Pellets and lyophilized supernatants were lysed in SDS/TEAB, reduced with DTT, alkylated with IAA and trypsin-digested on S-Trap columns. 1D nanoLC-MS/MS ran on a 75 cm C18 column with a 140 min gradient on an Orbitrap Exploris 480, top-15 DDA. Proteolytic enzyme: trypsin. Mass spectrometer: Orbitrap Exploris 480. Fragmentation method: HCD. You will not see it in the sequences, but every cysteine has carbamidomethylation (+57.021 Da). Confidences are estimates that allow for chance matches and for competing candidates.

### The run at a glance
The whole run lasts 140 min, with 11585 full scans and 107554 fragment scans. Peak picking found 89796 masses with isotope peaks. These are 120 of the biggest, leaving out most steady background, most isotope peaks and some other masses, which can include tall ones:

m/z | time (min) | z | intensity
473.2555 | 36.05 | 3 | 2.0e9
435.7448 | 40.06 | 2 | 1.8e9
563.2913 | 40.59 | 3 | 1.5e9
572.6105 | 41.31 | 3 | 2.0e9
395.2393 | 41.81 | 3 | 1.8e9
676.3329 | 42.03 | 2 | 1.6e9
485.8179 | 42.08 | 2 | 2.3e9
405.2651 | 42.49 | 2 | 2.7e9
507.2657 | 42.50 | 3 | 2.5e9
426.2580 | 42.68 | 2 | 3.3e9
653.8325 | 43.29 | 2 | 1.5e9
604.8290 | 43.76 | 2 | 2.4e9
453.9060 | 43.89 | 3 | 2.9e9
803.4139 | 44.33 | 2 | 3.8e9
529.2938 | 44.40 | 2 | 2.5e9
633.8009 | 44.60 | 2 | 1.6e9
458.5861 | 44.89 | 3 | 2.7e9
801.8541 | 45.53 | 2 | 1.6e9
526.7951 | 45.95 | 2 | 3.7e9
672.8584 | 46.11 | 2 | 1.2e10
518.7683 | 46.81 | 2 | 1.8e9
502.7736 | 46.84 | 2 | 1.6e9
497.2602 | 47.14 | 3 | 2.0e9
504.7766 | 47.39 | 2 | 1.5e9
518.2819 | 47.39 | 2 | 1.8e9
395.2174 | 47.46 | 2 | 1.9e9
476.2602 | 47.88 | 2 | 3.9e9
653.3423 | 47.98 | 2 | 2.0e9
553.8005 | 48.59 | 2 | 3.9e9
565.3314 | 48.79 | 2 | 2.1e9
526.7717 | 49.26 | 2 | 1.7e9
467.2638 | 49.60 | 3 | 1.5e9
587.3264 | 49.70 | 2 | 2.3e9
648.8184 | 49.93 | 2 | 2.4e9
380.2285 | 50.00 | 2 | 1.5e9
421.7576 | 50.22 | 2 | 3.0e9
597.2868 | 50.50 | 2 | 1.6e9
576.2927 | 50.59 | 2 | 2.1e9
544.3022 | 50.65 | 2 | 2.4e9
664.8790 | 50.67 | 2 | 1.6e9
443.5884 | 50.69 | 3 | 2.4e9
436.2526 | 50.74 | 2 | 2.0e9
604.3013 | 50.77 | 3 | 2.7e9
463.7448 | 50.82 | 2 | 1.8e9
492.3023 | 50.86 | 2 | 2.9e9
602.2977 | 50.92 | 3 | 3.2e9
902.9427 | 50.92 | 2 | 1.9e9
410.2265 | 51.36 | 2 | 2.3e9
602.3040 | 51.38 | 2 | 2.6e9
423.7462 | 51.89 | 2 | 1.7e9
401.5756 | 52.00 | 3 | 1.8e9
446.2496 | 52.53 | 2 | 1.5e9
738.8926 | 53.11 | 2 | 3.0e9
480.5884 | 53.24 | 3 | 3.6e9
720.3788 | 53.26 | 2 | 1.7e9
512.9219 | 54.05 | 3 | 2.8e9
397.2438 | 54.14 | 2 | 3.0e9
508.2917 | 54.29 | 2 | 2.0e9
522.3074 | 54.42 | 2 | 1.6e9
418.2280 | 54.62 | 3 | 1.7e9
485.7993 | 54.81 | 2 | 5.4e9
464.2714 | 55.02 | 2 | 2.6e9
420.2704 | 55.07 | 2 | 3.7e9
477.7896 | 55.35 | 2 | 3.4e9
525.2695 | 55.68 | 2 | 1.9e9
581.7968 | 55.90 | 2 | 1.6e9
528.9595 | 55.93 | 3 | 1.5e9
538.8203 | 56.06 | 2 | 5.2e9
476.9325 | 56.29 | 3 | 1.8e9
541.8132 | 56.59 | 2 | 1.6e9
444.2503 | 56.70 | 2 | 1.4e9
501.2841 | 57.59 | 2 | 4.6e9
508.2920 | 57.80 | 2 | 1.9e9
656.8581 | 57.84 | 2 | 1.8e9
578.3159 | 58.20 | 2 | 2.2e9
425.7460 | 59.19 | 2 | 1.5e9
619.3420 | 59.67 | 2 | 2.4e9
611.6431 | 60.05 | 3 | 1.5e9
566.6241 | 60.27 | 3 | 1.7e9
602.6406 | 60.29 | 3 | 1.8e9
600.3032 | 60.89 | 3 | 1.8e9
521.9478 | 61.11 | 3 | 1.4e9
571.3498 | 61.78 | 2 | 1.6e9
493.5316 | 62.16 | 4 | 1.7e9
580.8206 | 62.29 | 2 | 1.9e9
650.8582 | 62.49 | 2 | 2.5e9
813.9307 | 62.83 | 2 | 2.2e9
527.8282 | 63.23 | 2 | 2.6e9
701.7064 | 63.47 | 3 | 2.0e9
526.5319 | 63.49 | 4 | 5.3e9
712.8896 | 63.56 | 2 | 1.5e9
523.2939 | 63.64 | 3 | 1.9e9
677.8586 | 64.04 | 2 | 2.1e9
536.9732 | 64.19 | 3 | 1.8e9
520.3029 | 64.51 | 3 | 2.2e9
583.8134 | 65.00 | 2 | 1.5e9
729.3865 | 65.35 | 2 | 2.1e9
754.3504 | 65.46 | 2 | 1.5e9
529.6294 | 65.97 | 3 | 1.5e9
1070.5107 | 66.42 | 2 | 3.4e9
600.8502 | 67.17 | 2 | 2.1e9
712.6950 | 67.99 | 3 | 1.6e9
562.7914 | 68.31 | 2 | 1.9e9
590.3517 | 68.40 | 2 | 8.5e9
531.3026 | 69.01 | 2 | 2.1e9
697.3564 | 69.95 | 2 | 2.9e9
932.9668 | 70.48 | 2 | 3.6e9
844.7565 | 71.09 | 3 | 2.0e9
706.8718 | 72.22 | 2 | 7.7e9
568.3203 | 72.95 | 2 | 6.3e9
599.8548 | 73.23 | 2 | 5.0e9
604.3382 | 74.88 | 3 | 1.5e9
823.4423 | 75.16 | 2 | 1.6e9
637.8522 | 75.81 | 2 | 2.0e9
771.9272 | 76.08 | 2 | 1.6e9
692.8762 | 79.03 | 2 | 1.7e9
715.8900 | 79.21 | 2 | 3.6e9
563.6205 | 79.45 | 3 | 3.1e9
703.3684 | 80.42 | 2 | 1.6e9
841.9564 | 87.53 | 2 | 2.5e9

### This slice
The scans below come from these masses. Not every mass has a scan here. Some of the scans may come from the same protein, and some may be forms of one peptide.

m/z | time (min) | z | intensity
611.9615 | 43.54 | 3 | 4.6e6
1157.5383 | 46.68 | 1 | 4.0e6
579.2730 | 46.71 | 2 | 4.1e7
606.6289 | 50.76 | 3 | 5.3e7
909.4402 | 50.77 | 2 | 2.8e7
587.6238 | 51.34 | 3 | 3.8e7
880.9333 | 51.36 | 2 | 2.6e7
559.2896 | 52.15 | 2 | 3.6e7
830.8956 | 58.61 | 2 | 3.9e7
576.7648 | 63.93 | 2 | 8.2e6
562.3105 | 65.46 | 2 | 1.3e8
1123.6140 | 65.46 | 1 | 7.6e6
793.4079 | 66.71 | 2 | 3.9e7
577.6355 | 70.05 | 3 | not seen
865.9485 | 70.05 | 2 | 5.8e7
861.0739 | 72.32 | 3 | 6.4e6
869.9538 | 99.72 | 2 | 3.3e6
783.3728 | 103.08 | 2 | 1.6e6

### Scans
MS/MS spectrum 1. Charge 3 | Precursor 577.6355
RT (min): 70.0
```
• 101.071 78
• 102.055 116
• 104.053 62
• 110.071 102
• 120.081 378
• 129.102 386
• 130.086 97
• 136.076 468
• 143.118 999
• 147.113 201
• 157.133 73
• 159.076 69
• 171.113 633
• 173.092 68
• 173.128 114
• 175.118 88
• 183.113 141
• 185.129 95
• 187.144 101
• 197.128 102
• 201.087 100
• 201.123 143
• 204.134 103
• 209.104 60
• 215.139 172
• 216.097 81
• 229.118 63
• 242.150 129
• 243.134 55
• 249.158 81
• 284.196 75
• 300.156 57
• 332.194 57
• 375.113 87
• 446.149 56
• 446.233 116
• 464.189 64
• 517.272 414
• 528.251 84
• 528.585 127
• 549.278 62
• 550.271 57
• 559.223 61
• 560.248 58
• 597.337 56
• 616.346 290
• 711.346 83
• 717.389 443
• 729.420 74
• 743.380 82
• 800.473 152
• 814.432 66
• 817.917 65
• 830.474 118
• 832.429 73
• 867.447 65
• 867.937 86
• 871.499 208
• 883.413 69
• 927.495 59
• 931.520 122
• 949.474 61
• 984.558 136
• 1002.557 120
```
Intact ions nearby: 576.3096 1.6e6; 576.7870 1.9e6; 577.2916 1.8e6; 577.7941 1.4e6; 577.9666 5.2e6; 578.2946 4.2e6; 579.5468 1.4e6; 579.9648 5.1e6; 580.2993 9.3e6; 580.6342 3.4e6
Ranked matches:
1. GLASGDDIATLTVANQGK [99%]
Peak identities:
101.071 immonium Q
129.102 y1-H2O
130.086 y1-NH3
143.118 a2
147.113 y1
157.133 internal LA-CO
159.076 internal AS
171.113 b2
173.092 internal AT
173.128 internal TV-CO
183.113 internal TV-H2O
185.129 internal LA
187.144 internal TL-CO
197.128 internal TL-H2O
201.123 internal TV
204.134 y2
215.139 internal TL
216.097 internal ASG
229.118 internal DI
242.150 b3
300.156 internal DIA
332.194 y3
375.113 internal SGDD
446.233 y4
517.272 y5
616.346 y6
717.389 y7
830.474 y8
883.413 b10-H2O
931.520 y9
1002.557 y10

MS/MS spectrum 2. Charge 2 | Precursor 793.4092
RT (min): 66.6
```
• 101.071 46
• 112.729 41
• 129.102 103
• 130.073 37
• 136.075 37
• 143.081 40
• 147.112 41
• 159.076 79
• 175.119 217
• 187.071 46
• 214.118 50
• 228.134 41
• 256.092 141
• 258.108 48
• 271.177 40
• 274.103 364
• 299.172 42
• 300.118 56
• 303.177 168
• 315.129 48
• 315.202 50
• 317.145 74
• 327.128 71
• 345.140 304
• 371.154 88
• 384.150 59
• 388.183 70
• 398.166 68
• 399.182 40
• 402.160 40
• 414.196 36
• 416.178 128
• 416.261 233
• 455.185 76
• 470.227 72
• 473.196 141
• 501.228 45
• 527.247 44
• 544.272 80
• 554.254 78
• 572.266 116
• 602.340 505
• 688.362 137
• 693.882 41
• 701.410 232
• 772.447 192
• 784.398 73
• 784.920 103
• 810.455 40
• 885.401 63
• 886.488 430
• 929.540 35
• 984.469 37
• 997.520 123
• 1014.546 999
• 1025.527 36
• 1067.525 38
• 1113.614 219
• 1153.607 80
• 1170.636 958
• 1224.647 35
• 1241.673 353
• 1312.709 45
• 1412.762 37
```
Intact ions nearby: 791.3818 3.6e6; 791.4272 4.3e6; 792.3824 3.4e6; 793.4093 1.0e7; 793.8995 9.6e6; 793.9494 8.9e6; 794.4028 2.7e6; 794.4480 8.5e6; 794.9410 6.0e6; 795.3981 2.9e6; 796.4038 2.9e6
Ranked matches:
1. ASDAAGVQNAVWLQR [99%]
Peak identities:
101.071 immonium Q
143.081 internal AA
159.076 b2
175.119 y1
187.071 internal DA
228.134 internal VQ
256.092 b3-H2O
258.108 internal DAA
274.103 b3
299.172 internal AAGV
303.177 y2
315.129 internal DAAG
317.145 a4
327.128 b4-H2O
345.140 b4
388.183 a5
398.166 b5-H2O
416.178 b5
416.261 y3
455.185 b6-H2O
473.196 b6
544.272 a7
554.254 b7-H2O
572.266 b7
602.340 y4
701.410 y5
772.447 y6
784.398 prec-H2O²⁺
885.401 b10
886.488 y7
984.469 b11
997.520 y8-NH3
1014.546 y8
1113.614 y9
1153.607 y10-NH3
1170.636 y10
1224.647 y11-NH3
1241.673 y11
1312.709 y12

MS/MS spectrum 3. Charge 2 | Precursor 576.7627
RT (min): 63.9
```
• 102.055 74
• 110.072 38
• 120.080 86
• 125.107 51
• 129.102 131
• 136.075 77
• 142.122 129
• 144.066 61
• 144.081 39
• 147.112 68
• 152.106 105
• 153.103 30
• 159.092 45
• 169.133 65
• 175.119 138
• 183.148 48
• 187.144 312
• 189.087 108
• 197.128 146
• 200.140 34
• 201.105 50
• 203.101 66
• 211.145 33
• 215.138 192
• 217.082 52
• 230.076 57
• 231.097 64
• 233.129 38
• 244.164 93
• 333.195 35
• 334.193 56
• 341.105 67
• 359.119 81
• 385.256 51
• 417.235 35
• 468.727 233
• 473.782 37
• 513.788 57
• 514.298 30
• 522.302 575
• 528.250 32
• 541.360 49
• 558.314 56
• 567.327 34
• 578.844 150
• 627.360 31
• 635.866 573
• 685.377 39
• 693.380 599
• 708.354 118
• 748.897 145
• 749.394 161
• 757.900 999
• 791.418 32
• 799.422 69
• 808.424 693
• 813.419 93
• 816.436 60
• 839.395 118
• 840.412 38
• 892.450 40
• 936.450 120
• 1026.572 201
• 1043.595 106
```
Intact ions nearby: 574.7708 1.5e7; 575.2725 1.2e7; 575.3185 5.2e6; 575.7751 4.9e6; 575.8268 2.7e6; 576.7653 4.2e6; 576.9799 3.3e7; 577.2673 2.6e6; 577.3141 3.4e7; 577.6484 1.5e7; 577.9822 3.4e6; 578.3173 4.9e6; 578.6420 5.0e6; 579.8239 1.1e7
Ranked matches:
1. DTPMDFTTPK [90%]
Peak identities:
120.080 immonium F
129.102 y1-H2O
147.112 y1
189.087 a2
217.082 b2
244.164 y2
468.727 y8²⁺
708.354 y6
839.395 y7
936.450 y8

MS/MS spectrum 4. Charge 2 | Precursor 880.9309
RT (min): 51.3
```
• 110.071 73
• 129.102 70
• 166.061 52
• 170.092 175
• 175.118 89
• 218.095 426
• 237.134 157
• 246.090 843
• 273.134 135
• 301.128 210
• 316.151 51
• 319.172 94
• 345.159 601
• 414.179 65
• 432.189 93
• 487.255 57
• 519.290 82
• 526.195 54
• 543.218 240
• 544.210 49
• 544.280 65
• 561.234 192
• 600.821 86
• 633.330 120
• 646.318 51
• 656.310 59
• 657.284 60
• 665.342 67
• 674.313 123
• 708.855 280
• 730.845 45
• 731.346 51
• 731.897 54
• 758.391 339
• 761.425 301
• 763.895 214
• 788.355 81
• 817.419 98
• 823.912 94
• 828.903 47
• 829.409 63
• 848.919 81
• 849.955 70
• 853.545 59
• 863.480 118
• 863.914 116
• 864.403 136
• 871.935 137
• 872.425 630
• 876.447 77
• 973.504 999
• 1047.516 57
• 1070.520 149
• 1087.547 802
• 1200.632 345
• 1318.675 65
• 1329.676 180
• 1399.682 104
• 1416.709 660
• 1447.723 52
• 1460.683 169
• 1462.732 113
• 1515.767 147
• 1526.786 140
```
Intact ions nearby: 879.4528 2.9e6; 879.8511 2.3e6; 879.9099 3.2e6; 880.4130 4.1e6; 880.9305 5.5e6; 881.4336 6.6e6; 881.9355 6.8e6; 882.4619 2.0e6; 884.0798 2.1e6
Ranked matches:
1. NMVSEINPDKNSLGSR [99%]
Peak identities:
175.118 y1
218.095 a2
246.090 b2
316.151 internal VSE
319.172 y3
345.159 b3
414.179 b4-H2O
432.189 b4
487.255 y9²⁺
519.290 y5
543.218 b5-H2O
544.210 b5-NH3
544.280 y10²⁺
561.234 b5
600.821 y11²⁺
633.330 y6
646.318 a6
656.310 b6-H2O
657.284 b6-NH3
665.342 y12²⁺
674.313 b6
708.855 y13²⁺
758.391 y14²⁺
761.425 y7
788.355 b7
823.912 y15²⁺
871.935 prec-H2O²⁺
872.425 prec-NH3²⁺
876.447 y8
973.504 y9
1070.520 y10-NH3
1087.547 y10
1200.632 y11
1329.676 y12
1399.682 y13-NH3
1416.709 y13
1515.767 y14

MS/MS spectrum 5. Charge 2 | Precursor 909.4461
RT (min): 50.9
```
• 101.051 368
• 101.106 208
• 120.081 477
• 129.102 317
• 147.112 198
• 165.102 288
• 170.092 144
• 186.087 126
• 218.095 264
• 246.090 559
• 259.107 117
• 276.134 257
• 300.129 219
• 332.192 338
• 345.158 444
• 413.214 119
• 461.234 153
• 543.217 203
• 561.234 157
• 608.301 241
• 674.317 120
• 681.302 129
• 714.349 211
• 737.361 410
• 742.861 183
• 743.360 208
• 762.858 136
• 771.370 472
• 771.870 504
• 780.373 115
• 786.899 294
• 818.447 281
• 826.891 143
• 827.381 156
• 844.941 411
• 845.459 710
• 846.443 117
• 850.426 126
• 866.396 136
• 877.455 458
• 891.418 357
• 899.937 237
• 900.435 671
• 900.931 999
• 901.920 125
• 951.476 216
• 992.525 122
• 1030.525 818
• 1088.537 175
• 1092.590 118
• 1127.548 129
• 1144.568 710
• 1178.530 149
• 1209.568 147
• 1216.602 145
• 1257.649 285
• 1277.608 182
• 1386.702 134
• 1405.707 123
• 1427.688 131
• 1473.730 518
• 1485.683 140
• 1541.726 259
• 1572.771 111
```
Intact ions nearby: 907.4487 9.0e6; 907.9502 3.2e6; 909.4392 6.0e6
Compared with scan 4, the neutral mass is about 57.03 Da heavier. Shared peaks include scan 4's b2, b3, b5 and b6. Shifted by that mass: scan 4's y7 to 818.447 (y8 here), y9 to 1030.525 (y10 here), y10 to 1144.568 (y11 here), y11 to 1257.649 (y12 here), y12 to 1386.702 (y13 here).
Ranked matches:
1. NMVSEINPDKNSLGSRG [90%]
Peak identities:
101.106 immonium K
218.095 a2
246.090 b2
345.158 b3
543.217 b5-H2O
561.234 b5
674.317 b6
737.361 y14²⁺
786.899 y15²⁺
818.447 y8
900.435 prec-H2O²⁺
900.931 prec-NH3²⁺
1030.525 y10
1127.548 y11-NH3
1144.568 y11
1257.649 y12
1386.702 y13
1473.730 y14

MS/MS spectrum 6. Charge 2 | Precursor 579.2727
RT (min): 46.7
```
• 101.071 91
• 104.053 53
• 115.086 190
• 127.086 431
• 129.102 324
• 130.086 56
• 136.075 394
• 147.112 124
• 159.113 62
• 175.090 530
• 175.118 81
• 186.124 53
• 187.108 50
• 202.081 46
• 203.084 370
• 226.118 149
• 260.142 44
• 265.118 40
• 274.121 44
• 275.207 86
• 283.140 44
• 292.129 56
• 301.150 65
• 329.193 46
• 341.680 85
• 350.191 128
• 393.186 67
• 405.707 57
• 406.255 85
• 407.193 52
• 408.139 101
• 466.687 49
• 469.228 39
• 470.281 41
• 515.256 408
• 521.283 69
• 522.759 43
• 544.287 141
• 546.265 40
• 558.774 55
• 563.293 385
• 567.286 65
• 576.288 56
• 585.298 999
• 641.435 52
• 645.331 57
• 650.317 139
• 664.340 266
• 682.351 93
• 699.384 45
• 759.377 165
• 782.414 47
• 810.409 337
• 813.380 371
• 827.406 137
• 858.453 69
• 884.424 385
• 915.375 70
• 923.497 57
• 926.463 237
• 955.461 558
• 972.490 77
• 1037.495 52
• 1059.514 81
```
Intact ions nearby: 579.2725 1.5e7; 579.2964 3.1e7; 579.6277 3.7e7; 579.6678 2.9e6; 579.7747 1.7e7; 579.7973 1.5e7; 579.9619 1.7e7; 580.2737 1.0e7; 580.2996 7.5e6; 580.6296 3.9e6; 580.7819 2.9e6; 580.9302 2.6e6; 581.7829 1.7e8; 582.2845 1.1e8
Ranked matches:
1. AMAGYTPYQR [99%]
Peak identities:
101.071 immonium Q
104.053 immonium M
136.075 immonium Y
175.090 a2
175.118 y1
203.084 b2
274.121 b3
292.129 internal AGY
469.228 y8-H2O²⁺
546.265 y4-NH3
563.293 y4
664.340 y5
827.406 y6
884.424 y7
955.461 y8
Likely co-fragmented peptide: LREADPQLYEDMKK (3+, m/z 579.29): y1 147.112, y2 275.207, b5 585.298, y5 650.317, b6 682.351, b7 810.409, y6 813.380, b8 923.497, y7 926.463

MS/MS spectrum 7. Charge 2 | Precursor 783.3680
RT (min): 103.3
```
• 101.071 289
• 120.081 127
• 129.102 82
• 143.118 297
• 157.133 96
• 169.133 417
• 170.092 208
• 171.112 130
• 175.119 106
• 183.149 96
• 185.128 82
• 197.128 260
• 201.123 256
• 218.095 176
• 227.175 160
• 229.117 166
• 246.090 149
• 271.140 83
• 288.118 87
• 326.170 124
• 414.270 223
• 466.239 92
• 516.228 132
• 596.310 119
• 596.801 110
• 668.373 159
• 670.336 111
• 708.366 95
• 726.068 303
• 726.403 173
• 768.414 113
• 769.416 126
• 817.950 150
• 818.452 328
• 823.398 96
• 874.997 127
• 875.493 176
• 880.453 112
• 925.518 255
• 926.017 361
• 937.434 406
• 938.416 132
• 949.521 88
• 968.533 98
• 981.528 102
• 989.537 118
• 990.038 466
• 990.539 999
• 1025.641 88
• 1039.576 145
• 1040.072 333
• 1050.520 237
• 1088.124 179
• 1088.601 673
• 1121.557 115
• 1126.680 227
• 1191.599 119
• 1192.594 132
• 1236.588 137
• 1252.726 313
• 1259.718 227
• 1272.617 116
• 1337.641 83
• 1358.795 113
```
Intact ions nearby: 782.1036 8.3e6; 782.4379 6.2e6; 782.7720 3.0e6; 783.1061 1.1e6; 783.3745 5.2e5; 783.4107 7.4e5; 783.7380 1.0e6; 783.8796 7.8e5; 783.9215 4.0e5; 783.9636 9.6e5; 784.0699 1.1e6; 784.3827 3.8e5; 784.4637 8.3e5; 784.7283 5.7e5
Ranked matches:
1. DLTDAINDLEGYAR [90%]
Peak identities:
175.119 y1
201.123 a2
229.117 b2
466.239 y4
516.228 b5
708.366 y6
823.398 y7
937.434 y8
1050.520 y9
1121.557 y10
1236.588 y11
1337.641 y12

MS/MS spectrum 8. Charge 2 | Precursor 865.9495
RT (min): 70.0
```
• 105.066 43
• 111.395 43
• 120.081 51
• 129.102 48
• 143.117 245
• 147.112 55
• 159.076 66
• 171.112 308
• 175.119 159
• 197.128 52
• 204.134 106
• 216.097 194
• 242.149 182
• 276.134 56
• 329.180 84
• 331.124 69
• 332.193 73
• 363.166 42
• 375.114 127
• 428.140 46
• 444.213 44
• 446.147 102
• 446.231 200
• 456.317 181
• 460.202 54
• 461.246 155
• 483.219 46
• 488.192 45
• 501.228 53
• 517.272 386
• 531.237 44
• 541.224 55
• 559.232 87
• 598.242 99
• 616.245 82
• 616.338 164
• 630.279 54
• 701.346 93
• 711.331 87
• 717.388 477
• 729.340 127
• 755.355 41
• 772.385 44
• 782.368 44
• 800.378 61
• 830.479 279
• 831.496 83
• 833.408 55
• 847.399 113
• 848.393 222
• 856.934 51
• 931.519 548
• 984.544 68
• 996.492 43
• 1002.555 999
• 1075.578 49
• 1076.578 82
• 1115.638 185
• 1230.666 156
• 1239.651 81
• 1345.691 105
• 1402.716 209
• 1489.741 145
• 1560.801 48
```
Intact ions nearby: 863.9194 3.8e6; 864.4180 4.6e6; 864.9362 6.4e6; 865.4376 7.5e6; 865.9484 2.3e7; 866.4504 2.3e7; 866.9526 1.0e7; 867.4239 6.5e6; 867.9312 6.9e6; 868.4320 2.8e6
The same neutral mass as scan 1, in a different charge state and at about the same time. The peaks in common include scan 1's y2, y3, y4, y5, y6, y7, y9 and y10.
Ranked matches:
1. GLASGDDIATLTVANQGK [99%]
Peak identities:
129.102 y1-H2O
143.117 a2
147.112 y1
159.076 internal AS
171.112 b2
204.134 y2
242.149 b3
329.180 b4
331.124 internal ASGD
332.193 y3
375.114 internal SGDD
446.231 y4
483.219 b6-H2O
501.228 b6
517.272 y5
598.242 b7-H2O
616.338 y6
701.346 a8
711.331 b8-H2O
717.388 y7
729.340 b8
772.385 y16-NH3²⁺
782.368 b9-H2O
800.378 b9
931.519 y9
984.544 y10-H2O
996.492 b11-H2O
1002.555 y10
1115.638 y11
1230.666 y12
1345.691 y13
1402.716 y14
1489.741 y15
Likely co-fragmented peptide: SQFQYSSAM(+15.99)QVPVLK (2+, m/z 864.93): b2 216.097, b3 363.166, y4 456.317, y7 830.479, y10 1075.578

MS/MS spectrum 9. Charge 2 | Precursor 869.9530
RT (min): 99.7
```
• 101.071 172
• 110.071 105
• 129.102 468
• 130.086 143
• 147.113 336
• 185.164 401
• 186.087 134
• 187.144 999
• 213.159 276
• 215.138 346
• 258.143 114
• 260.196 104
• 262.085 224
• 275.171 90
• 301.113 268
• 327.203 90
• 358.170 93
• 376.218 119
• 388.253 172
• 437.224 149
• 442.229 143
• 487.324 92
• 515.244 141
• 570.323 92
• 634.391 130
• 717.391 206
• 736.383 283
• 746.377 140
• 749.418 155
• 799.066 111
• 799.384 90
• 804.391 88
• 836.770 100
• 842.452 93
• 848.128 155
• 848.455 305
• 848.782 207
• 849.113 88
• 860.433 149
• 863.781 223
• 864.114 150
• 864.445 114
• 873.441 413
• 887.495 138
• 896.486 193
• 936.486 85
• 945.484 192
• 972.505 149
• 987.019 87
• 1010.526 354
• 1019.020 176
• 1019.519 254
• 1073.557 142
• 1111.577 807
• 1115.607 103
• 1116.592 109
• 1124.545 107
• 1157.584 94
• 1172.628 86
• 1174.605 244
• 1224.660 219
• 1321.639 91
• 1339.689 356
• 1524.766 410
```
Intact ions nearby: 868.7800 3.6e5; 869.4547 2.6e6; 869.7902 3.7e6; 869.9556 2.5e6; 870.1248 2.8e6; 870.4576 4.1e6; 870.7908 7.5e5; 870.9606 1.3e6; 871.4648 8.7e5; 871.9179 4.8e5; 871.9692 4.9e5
Ranked matches:
1. TIGQDITNFDFVQLK [99%]
Peak identities:
101.071 immonium Q
129.102 y1-H2O
130.086 y1-NH3
147.113 y1
187.144 a2
215.138 b2
260.196 y2
301.113 internal GQD
388.253 y3
487.324 y4
515.244 b5
634.391 y5
749.418 y6
896.486 y7
1010.526 y8
1111.577 y9
1224.660 y10
1339.689 y11
1524.766 y13
Likely co-fragmented peptide: VLNDKFGILDGLM(+15.99)TTVHSTTATQK (3+, m/z 869.45): b2 213.159, y2 275.171, b3 327.203, y3 376.218, b4 442.229, b5 570.323, b6 717.391, y7 736.383, y8 873.441, b8 887.495, y9 972.505, y10 1073.557, b10 1115.607, b11 1172.628, y11 1174.605, y12 1321.639

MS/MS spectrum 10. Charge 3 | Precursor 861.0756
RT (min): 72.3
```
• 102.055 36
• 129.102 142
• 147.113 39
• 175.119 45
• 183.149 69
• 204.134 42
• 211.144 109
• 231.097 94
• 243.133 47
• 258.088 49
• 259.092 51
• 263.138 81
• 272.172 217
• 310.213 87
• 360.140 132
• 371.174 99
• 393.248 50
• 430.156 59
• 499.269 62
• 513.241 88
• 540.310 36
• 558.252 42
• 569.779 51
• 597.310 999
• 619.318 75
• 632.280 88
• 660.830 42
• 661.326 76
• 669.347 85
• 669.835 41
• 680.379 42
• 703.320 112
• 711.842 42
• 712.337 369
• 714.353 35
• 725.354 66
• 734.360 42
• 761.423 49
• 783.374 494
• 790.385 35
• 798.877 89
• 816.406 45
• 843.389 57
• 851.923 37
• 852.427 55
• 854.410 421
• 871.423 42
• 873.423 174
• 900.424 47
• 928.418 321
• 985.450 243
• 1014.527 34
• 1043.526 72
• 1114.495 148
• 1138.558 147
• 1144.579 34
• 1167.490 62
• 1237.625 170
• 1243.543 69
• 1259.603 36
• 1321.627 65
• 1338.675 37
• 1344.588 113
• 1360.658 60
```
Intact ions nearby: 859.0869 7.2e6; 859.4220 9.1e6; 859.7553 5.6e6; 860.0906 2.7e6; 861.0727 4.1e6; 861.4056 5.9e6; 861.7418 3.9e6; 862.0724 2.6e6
Ranked matches:
1. GNEEKPCIPLVTEEMAADPNNPR [99%]
Peak identities:
102.055 immonium E
175.119 y1
183.149 internal IP-CO
211.144 internal IP
231.097 internal TE
259.092 internal EE
272.172 y2
310.213 internal PLV
360.140 internal TEE
371.174 internal PCI
430.156 b4
499.269 internal KPCI
513.241 b9²⁺
558.252 b5
569.779 b10²⁺
597.310 y5
619.318 b11²⁺
660.830 b12-H2O²⁺
661.326 b12-NH3²⁺
669.347 internal PLVTEE
669.835 b12²⁺
680.379 internal PCIPLV
712.337 y6
725.354 b13-H2O²⁺
734.360 b13²⁺
783.374 y7
798.877 b14²⁺
854.410 y8
900.424 a8
928.418 b8
985.450 y9
1114.495 y10
1138.558 b10
1237.625 b11
1243.543 y11
1338.675 b12
1344.588 y12

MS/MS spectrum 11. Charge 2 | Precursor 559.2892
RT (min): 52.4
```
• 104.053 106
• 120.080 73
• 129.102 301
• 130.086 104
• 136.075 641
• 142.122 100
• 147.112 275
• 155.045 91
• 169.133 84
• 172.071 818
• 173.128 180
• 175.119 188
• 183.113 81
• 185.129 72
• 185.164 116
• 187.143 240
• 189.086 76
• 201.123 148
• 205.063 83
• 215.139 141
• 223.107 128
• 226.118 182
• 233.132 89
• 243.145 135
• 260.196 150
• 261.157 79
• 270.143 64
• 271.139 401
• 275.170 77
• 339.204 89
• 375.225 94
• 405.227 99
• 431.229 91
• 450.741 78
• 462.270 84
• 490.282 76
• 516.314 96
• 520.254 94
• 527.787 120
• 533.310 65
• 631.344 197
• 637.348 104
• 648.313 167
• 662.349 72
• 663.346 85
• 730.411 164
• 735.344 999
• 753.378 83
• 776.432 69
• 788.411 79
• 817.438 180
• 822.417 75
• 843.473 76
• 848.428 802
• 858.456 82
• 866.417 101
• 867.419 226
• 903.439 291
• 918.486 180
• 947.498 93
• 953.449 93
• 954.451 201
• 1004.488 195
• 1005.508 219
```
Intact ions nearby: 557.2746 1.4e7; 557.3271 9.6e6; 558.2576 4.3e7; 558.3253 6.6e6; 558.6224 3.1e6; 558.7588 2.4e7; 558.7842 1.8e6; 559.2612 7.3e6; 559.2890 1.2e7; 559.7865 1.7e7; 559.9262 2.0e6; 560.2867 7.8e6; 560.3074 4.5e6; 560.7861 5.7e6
Ranked matches:
1. LTDDNAIDIK [99%]
Peak identities:
129.102 y1-H2O
130.086 y1-NH3
147.112 y1
187.143 a2
215.139 b2
260.196 y2
375.225 y3
788.411 y7
903.439 y8
953.449 b9-H2O
1004.488 y9

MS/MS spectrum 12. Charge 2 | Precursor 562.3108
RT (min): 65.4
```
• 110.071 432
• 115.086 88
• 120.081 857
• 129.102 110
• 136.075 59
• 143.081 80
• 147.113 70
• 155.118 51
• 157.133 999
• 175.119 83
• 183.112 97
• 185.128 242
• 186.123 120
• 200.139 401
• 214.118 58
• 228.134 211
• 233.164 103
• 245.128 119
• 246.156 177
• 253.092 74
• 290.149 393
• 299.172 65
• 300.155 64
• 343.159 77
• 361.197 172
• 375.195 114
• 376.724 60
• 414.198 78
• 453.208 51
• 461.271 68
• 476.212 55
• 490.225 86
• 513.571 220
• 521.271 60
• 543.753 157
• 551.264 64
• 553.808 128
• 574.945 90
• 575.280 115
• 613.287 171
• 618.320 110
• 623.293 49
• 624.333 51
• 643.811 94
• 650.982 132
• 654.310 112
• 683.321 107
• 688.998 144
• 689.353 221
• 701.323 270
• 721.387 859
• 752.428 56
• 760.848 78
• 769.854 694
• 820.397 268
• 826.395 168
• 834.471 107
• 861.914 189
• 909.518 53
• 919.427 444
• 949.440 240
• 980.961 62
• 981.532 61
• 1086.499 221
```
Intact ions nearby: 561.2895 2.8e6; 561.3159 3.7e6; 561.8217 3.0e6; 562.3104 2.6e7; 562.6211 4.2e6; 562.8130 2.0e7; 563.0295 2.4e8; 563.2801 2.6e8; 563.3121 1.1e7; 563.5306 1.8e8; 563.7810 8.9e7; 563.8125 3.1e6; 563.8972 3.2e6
Ranked matches:
1. AAFLPYTNVK [99%]
Peak identities:
115.086 a2
120.081 immonium F
129.102 y1-H2O
136.075 immonium Y
143.081 b2
147.113 y1
290.149 b3
361.197 y6²⁺
461.271 y4
476.212 internal PYTN
575.280 internal PYTNV
624.333 y5
721.387 y6
834.471 y7
981.532 y8
Likely co-fragmented peptide: ALNLDAIHDTVHEMAKDEAR (4+, m/z 563.03): y1 175.119, b2 185.128, y2 246.156, b3 299.172, y4 490.225, y5 618.320, y6 689.353, y7 820.397, y8 949.440, y9 1086.499

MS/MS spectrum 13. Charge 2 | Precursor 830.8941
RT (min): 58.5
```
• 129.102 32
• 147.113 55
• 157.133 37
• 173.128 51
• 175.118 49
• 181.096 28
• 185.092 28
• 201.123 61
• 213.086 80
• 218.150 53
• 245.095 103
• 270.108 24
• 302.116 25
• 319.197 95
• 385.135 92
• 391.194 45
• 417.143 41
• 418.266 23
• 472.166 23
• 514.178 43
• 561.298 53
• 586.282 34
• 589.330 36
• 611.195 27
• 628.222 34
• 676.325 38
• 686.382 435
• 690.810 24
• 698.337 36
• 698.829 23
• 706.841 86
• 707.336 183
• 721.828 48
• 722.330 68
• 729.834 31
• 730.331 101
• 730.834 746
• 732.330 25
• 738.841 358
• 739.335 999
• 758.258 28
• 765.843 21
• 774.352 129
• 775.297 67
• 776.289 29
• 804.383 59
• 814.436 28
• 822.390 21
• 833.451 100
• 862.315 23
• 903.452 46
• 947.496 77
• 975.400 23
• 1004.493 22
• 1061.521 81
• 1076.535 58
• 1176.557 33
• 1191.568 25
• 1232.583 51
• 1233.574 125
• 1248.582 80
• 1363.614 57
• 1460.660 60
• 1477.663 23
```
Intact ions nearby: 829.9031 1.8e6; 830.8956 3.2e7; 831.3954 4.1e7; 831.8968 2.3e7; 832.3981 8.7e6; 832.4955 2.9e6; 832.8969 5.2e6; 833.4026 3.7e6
Ranked matches:
1. ISPDGDENFPGNVTAK [99%]
Peak identities:
129.102 y1-H2O
147.113 y1
173.128 a2
185.092 internal SP
201.123 b2
213.086 internal PD
218.150 y2
270.108 internal PDG
319.197 y3
385.135 internal PDGD
418.266 y4
514.178 internal PDGDE
589.330 y6
628.222 internal PDGDEN
686.382 y7
721.828 y14-H2O²⁺
722.330 y14-H2O²⁺ M+1
730.834 y14²⁺
765.843 y15-NH3²⁺
774.352 y15²⁺
833.451 y8
947.496 y9
975.400 b9
1076.535 y10
1191.568 y11
1248.582 y12
1363.614 y13
1460.660 y14
Likely co-fragmented peptide: ALPM(+15.99)GNGTVQDAVTDR (2+, m/z 830.90): y1 175.118, y3 391.194, y5 561.298, y6 676.325, y7 804.383, y8 903.452, y9 1004.493, y10 1061.521, y12 1232.583

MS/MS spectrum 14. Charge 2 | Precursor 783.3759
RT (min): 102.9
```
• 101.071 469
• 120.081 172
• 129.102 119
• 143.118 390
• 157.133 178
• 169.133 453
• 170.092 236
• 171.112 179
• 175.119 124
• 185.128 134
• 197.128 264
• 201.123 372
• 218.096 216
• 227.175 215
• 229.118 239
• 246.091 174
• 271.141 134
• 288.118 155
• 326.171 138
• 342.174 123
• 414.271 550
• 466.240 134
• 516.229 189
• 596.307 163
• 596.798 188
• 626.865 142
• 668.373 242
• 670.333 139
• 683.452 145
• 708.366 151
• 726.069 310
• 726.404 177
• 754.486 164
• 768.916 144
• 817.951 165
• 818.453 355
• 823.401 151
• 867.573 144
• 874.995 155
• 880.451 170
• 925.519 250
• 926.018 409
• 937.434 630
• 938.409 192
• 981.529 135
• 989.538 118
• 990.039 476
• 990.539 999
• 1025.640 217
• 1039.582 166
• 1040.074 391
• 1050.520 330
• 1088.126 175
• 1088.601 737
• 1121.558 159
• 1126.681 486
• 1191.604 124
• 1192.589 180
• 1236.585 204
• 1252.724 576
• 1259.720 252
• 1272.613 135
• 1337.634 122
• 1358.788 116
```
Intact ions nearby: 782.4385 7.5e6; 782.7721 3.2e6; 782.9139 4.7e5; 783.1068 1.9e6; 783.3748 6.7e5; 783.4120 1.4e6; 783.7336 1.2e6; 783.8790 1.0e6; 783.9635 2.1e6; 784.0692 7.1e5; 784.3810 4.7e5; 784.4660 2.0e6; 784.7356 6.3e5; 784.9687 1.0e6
Same precursor as scan 7 and at about the same time. Shared peaks include that scan's y4, y6, y7, y8, y9, y10, y11 and y12.
Ranked matches:
1. DLTDAINDLEGYAR [99%]
Peak identities:
175.119 y1
201.123 a2
229.118 b2
466.240 y4
516.229 b5
708.366 y6
823.401 y7
937.434 y8
1050.520 y9
1121.558 y10
1236.585 y11
1337.634 y12
Likely co-fragmented peptide: AVGNVTSALAGLVPGLK (2+, m/z 783.96): b2 171.112, b4 342.174, y4 414.271, y8 754.486, y11 1025.640, y12 1126.681

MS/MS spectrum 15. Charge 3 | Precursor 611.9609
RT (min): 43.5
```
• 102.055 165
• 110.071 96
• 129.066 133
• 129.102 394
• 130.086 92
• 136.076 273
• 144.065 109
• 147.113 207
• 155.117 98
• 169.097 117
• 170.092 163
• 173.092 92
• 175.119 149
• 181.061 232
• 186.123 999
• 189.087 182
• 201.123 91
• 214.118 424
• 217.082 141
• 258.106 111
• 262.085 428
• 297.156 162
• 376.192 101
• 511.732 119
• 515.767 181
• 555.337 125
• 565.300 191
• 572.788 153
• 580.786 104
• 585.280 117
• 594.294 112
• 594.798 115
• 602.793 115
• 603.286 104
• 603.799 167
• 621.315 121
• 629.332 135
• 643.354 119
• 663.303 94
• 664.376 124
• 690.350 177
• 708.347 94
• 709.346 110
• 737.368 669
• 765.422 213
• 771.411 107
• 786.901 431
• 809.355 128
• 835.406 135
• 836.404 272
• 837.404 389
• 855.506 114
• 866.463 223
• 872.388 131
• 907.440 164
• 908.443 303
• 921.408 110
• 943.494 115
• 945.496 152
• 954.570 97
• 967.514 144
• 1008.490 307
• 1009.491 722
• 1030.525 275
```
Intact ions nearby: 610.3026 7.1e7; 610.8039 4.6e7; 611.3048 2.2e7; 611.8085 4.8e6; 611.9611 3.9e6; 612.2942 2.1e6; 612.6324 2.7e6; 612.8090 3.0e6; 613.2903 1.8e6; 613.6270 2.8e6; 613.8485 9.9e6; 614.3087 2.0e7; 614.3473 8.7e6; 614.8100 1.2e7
Relative to scan 5, the neutral mass is about 15.98 Da heavier. The peaks in common include scan 5's y10, y14²⁺ and y15²⁺.
Ranked matches:
1. NM(+15.99)VSEINPDKNSLGSRG [90%]
Peak identities:
102.055 immonium E
262.085 b2
297.156 b3-CH4SO
376.192 y4
515.767 y10²⁺
572.788 y11²⁺
629.332 y12²⁺
690.350 y7
737.368 y14²⁺
786.901 y15²⁺
837.404 b8-CH4SO
1030.525 y10
Likely co-fragmented peptide: AGETTTVTAVM(+15.99)K (2+, m/z 612.81): b2 129.066, y1 147.113, b3 258.106, y5 565.300, y7 765.422, y8 866.463, y9 967.514

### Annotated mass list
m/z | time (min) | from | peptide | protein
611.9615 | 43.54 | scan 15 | NM(+15.99)VSEINPDKNSLGSRG | Uncharacterized protein (A0A6N2SJF1)
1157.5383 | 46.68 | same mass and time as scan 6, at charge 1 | AMAGYTPYQR | RagB/SusD family nutrient uptake outer membrane protein (A0AAQ0LNP2)
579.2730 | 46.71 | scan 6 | AMAGYTPYQR | RagB/SusD family nutrient uptake outer membrane protein (A0AAQ0LNP2)
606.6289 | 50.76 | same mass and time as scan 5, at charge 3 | NMVSEINPDKNSLGSRG | Uncharacterized protein (A0A6N2SJF1)
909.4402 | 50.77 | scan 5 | NMVSEINPDKNSLGSRG | Uncharacterized protein (A0A6N2SJF1)
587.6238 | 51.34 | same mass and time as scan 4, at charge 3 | NMVSEINPDKNSLGSR | Uncharacterized protein (A0A6N2SJF1)
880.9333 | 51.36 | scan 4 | NMVSEINPDKNSLGSR | Uncharacterized protein (A0A6N2SJF1)
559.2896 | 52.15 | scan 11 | LTDDNAIDIK | Aldose 1-epimerase (A0A6N2SMT5)
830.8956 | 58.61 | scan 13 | ISPDGDENFPGNVTAK | Aldose 1-epimerase (A0A6N2SMT5)
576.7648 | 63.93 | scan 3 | DTPMDFTTPK | Aldose 1-epimerase (A0A6N2SMT5)
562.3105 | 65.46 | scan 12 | AAFLPYTNVK | RagB/SusD family nutrient uptake outer membrane protein (A0AAQ0LNP2)
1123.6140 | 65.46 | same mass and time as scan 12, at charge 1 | AAFLPYTNVK | RagB/SusD family nutrient uptake outer membrane protein (A0AAQ0LNP2)
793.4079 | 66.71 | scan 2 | ASDAAGVQNAVWLQR | RagB/SusD family nutrient uptake outer membrane protein (A0AAQ0LNP2)
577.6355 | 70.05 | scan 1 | GLASGDDIATLTVANQGK | RagB/SusD family nutrient uptake outer membrane protein (A0AAQ0LNP2)
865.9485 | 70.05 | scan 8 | GLASGDDIATLTVANQGK | RagB/SusD family nutrient uptake outer membrane protein (A0AAQ0LNP2)
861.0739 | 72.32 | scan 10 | GNEEKPCIPLVTEEMAADPNNPR | RagB/SusD family nutrient uptake outer membrane protein (A0AAQ0LNP2)
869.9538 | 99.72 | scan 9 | TIGQDITNFDFVQLK | Aldose 1-epimerase (A0A6N2SMT5)
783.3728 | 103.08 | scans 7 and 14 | DLTDAINDLEGYAR | RagB/SusD family nutrient uptake outer membrane protein (A0AAQ0LNP2)

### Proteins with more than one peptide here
- Scans 1, 2, 6, 7, 8, 10, 12 and 14: 6 peptides of RagB/SusD family nutrient uptake outer membrane protein (DWX27_11320, A0AAQ0LNP2, Bacteroides intestinalis). These scans cover residues 177-199, 212-225, 260-269, 362-389 and 450-464 of its 552 residues.
- Scans 3, 9, 11 and 13: 4 peptides of Aldose 1-epimerase (mro_2, A0A6N2SMT5, Bacteroides intestinalis). These scans cover residues 160-175, 180-189 and 248-272 of its 379 residues.
- Scans 4, 5 and 15: 2 peptides of Uncharacterized protein (BILFYP9_01139, A0A6N2SJF1, Bacteroides intestinalis). These scans cover residues 41-57 of its 57 residues.